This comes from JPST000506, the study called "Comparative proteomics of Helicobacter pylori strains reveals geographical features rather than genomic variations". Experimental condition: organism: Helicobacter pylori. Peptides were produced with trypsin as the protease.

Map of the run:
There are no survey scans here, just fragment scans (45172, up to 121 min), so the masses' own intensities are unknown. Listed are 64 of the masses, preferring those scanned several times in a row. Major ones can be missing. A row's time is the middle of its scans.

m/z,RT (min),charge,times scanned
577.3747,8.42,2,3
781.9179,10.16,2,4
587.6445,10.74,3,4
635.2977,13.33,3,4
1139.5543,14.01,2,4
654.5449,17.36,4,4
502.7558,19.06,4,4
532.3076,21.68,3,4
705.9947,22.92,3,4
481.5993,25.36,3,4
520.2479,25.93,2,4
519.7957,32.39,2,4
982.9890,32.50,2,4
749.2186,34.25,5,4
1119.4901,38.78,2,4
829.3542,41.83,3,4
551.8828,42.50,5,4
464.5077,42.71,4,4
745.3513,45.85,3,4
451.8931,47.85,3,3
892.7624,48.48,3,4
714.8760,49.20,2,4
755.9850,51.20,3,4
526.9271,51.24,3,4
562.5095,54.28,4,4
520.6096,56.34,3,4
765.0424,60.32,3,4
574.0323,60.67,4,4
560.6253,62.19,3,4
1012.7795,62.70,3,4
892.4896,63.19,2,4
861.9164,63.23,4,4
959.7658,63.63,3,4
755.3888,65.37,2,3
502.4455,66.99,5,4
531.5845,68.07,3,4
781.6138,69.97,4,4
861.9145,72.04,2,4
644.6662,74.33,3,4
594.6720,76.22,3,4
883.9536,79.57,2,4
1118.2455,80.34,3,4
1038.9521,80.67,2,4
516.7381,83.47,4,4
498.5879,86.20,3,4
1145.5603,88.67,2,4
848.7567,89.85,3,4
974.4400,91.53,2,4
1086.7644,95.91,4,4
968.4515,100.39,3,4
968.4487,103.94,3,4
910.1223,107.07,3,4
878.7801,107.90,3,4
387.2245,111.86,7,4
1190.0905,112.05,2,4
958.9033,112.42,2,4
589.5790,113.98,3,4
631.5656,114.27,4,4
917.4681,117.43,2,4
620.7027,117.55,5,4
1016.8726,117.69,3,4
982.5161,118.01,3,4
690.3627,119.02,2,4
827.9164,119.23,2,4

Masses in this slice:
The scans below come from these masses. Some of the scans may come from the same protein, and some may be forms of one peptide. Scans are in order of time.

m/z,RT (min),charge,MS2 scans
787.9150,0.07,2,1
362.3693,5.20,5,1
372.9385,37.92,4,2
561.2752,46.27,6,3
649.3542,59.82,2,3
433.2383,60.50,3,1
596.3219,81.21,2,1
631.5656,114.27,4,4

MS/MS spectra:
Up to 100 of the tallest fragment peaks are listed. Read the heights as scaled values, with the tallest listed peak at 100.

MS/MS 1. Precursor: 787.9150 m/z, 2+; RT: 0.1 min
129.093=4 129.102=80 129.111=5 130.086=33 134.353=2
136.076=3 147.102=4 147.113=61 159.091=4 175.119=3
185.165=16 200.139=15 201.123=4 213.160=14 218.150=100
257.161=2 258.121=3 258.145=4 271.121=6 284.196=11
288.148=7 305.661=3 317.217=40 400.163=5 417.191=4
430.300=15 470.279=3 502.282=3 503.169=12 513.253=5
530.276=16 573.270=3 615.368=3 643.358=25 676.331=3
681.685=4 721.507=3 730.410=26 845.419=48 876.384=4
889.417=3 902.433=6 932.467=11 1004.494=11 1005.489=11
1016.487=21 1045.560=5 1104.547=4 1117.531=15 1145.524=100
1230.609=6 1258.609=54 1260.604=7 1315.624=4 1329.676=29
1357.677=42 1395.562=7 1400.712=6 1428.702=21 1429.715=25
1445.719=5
Plausible peptides:
  MREIISDGNELVAK	almost certain
Peak assignments: 129.102 -> y1-H2O, 130.086 -> y1-NH3, 147.113 -> y1, 185.165 -> int. LV-CO, 200.139 -> y2-H2O, 201.123 -> y2-NH3, 213.160 -> int. LV, 218.150 -> y2, 271.121 -> b2-NH3, 284.196 -> int. LVA, 288.148 -> b2, 317.217 -> y3, 400.163 -> b3-NH3, 417.191 -> b3, 430.300 -> y4, 502.282 -> a4, 513.253 -> b4-NH3, 530.276 -> b4, 573.270 -> b10^2, 615.368 -> a5, 643.358 -> b5, 730.410 -> y7, 845.419 -> b7, 902.433 -> b8, 932.467 -> y9, 1016.487 -> b9, 1045.560 -> y10, 1117.531 -> a10, 1145.524 -> b10, 1230.609 -> a11, 1258.609 -> b11, 1329.676 -> a12, 1357.677 -> b12, 1400.712 -> a13, 1428.702 -> b13, 1429.715 -> b13+i

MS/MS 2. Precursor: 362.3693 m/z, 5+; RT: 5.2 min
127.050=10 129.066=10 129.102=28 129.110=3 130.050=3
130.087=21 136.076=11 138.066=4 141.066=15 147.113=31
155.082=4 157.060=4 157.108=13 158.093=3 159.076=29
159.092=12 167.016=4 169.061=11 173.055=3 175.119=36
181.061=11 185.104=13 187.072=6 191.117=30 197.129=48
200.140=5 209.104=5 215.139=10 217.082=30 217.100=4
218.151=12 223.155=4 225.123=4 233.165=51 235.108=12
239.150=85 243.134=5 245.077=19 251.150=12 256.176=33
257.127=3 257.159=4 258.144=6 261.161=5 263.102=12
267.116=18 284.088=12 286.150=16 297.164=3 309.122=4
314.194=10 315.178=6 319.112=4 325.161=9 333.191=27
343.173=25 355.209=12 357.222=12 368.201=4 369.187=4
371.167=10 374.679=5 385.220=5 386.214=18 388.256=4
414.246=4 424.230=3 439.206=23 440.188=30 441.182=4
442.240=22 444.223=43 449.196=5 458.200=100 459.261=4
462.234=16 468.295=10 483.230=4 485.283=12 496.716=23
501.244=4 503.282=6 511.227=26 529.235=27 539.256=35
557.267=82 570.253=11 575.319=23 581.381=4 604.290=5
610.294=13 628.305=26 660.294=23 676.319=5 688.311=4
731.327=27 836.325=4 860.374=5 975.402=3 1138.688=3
Plausible peptides: no confident match

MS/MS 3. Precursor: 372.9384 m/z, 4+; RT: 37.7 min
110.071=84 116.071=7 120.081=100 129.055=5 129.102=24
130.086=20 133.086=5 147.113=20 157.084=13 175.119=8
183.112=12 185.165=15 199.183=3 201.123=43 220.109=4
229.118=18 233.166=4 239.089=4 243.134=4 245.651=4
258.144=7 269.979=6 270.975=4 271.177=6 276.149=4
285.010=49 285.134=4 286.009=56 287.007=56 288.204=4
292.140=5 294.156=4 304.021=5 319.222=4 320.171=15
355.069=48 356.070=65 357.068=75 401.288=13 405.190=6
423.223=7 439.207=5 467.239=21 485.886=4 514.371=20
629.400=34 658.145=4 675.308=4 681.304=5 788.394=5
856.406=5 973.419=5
Plausible peptides: no peptide assigned

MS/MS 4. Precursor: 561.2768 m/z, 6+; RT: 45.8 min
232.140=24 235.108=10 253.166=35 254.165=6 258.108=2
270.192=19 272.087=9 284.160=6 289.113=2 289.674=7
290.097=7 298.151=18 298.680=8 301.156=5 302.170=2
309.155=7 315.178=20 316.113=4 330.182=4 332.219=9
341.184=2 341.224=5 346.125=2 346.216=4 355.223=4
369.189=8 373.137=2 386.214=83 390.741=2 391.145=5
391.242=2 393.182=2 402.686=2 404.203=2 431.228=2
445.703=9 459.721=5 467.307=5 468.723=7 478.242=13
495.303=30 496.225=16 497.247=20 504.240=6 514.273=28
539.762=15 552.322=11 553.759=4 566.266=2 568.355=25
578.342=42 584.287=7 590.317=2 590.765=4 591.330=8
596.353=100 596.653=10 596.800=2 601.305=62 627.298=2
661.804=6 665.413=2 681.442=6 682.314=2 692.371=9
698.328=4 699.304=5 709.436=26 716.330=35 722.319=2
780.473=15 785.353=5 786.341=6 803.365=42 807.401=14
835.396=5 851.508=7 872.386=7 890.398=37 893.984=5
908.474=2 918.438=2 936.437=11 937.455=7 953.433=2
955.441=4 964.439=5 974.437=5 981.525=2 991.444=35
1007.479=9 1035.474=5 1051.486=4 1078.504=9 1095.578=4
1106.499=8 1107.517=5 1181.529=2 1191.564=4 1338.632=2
Plausible peptides: unidentified

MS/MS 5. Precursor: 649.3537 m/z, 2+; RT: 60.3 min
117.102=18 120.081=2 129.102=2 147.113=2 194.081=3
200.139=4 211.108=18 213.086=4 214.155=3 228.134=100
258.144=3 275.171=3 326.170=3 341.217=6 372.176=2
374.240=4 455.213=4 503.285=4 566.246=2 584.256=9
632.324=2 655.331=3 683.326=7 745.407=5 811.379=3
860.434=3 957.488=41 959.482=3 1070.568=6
Plausible peptides:
  VQIPDLEEVQK	almost certain
Peak assignments: 129.102 -> y1-H2O, 147.113 -> y1, 200.139 -> a2, 211.108 -> b2-NH3, 213.086 -> int. PD, 228.134 -> b2, 258.144 -> y2-NH3, 275.171 -> y2, 326.170 -> int. IPD, 341.217 -> b3, 372.176 -> int. LEE, 374.240 -> y3, 455.213 -> int. PDLE, 503.285 -> y4, 584.256 -> int. PDLEE, 632.324 -> y5, 683.326 -> int. PDLEEV, 745.407 -> y6, 860.434 -> y7, 957.488 -> y8, 1070.568 -> y9

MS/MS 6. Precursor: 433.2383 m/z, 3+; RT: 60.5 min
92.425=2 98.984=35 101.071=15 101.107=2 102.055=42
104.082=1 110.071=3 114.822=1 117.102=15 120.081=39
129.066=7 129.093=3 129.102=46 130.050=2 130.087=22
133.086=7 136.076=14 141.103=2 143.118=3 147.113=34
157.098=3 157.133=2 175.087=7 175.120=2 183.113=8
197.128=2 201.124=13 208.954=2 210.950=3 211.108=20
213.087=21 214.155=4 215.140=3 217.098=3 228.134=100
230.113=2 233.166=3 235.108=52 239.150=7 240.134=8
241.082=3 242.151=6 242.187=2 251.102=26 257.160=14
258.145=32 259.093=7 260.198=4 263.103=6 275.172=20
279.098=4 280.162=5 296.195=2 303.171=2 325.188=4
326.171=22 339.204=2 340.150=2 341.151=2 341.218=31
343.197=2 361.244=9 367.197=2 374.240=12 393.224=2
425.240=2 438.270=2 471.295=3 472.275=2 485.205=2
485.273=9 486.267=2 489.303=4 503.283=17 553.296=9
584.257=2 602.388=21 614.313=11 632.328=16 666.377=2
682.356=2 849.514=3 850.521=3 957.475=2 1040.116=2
Same neutral mass as scan 5, at another charge and at about the same time. Shared peaks include scan 5's b2, b3, y1, y2, y3, y4, y5 and y8.
Plausible peptides:
  VQIPDLEEVQK	almost certain
Peak assignments: 101.071 -> Q immonium, 101.107 -> K immonium, 102.055 -> E immonium, 129.102 -> y1-H2O, 130.087 -> y1-NH3, 147.113 -> y1, 211.108 -> b2-NH3, 228.134 -> b2, 257.160 -> y2-H2O, 258.145 -> y2-NH3, 275.172 -> y2, 326.171 -> int. IPD, 339.204 -> int. QIP, 341.218 -> b3, 374.240 -> y3, 438.270 -> b4, 485.273 -> y4-H2O, 503.283 -> y4, 553.296 -> b5, 584.257 -> int. PDLEE, 614.313 -> y5-H2O, 632.328 -> y5, 666.377 -> b6, 957.475 -> y8

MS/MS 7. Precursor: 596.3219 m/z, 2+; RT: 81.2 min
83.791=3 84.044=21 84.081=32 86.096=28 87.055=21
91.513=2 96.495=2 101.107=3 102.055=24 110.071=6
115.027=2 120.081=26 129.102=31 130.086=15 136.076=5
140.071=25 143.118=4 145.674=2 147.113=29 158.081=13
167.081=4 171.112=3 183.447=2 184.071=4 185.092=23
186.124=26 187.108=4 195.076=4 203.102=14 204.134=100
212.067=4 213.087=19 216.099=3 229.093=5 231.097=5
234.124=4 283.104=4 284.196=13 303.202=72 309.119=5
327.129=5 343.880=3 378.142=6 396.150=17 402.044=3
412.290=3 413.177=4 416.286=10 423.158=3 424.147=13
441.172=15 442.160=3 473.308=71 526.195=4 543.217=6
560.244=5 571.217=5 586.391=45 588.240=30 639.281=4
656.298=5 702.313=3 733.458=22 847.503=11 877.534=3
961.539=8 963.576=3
Plausible peptides:
  ETNNFLGIVGK	almost certain
Peak assignments: 84.044 -> E-H2O immonium, 84.081 -> K-NH3 immonium, 86.096 -> L/I immonium, 87.055 -> N immonium, 101.107 -> K immonium, 102.055 -> a1, 120.081 -> F immonium, 129.102 -> y1-H2O, 130.086 -> y1-NH3, 143.118 -> int. LG-CO, 147.113 -> y1, 171.112 -> int. LG, 186.124 -> y2-H2O, 187.108 -> y2-NH3, 203.102 -> a2, 204.134 -> y2, 213.087 -> b2-H2O, 216.099 -> int. TN, 229.093 -> int. NN, 231.097 -> b2, 284.196 -> int. LGI, 303.202 -> y3, 327.129 -> b3-H2O, 416.286 -> y4, 441.172 -> b4-H2O, 442.160 -> b4-NH3, 473.308 -> y5, 586.391 -> y6, 588.240 -> b5-H2O, 702.313 -> b6-NH3, 733.458 -> y7, 847.503 -> y8, 961.539 -> y9

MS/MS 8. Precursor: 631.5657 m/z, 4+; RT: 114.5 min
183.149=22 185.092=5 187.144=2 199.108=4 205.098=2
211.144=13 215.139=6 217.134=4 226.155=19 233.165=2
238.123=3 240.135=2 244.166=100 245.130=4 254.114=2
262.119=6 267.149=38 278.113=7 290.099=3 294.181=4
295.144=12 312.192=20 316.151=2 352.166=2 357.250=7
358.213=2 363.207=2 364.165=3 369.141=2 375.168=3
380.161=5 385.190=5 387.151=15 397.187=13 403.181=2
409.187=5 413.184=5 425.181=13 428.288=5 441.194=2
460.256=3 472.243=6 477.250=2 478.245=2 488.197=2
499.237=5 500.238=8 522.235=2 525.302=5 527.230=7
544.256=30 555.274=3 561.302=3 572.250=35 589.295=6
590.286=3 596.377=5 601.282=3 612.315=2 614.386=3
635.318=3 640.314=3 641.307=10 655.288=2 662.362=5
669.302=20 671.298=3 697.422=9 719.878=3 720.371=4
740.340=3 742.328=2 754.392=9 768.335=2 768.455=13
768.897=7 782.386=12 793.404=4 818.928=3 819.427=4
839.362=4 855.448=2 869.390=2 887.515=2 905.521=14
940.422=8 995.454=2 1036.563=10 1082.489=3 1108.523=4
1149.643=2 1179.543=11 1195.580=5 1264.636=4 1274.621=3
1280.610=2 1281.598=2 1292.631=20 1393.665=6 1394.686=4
Plausible peptides: no peptide assigned

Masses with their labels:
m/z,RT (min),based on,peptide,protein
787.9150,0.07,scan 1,MREIISDGNELVAK,2-oxoglutarate synthase subunit alpha (A0ABD7CBN9)
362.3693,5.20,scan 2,unknown,-
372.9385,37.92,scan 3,unknown,-
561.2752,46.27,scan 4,unknown,-
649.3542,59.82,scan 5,VQIPDLEEVQK,2-oxoglutarate synthase subunit alpha (A0ABD7CBN9)
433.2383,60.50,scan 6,VQIPDLEEVQK,2-oxoglutarate synthase subunit alpha (A0ABD7CBN9)
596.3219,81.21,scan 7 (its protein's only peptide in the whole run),ETNNFLGIVGK,trl (rests on one peptide)
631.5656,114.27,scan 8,unknown,-

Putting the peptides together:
- Scans 1, 5 and 6: 2 peptides of 2-oxoglutarate synthase subunit alpha (HGK51_02895, A0ABD7CBN9). These scans cover residues 1-14 and 179-189 of its 375 residues.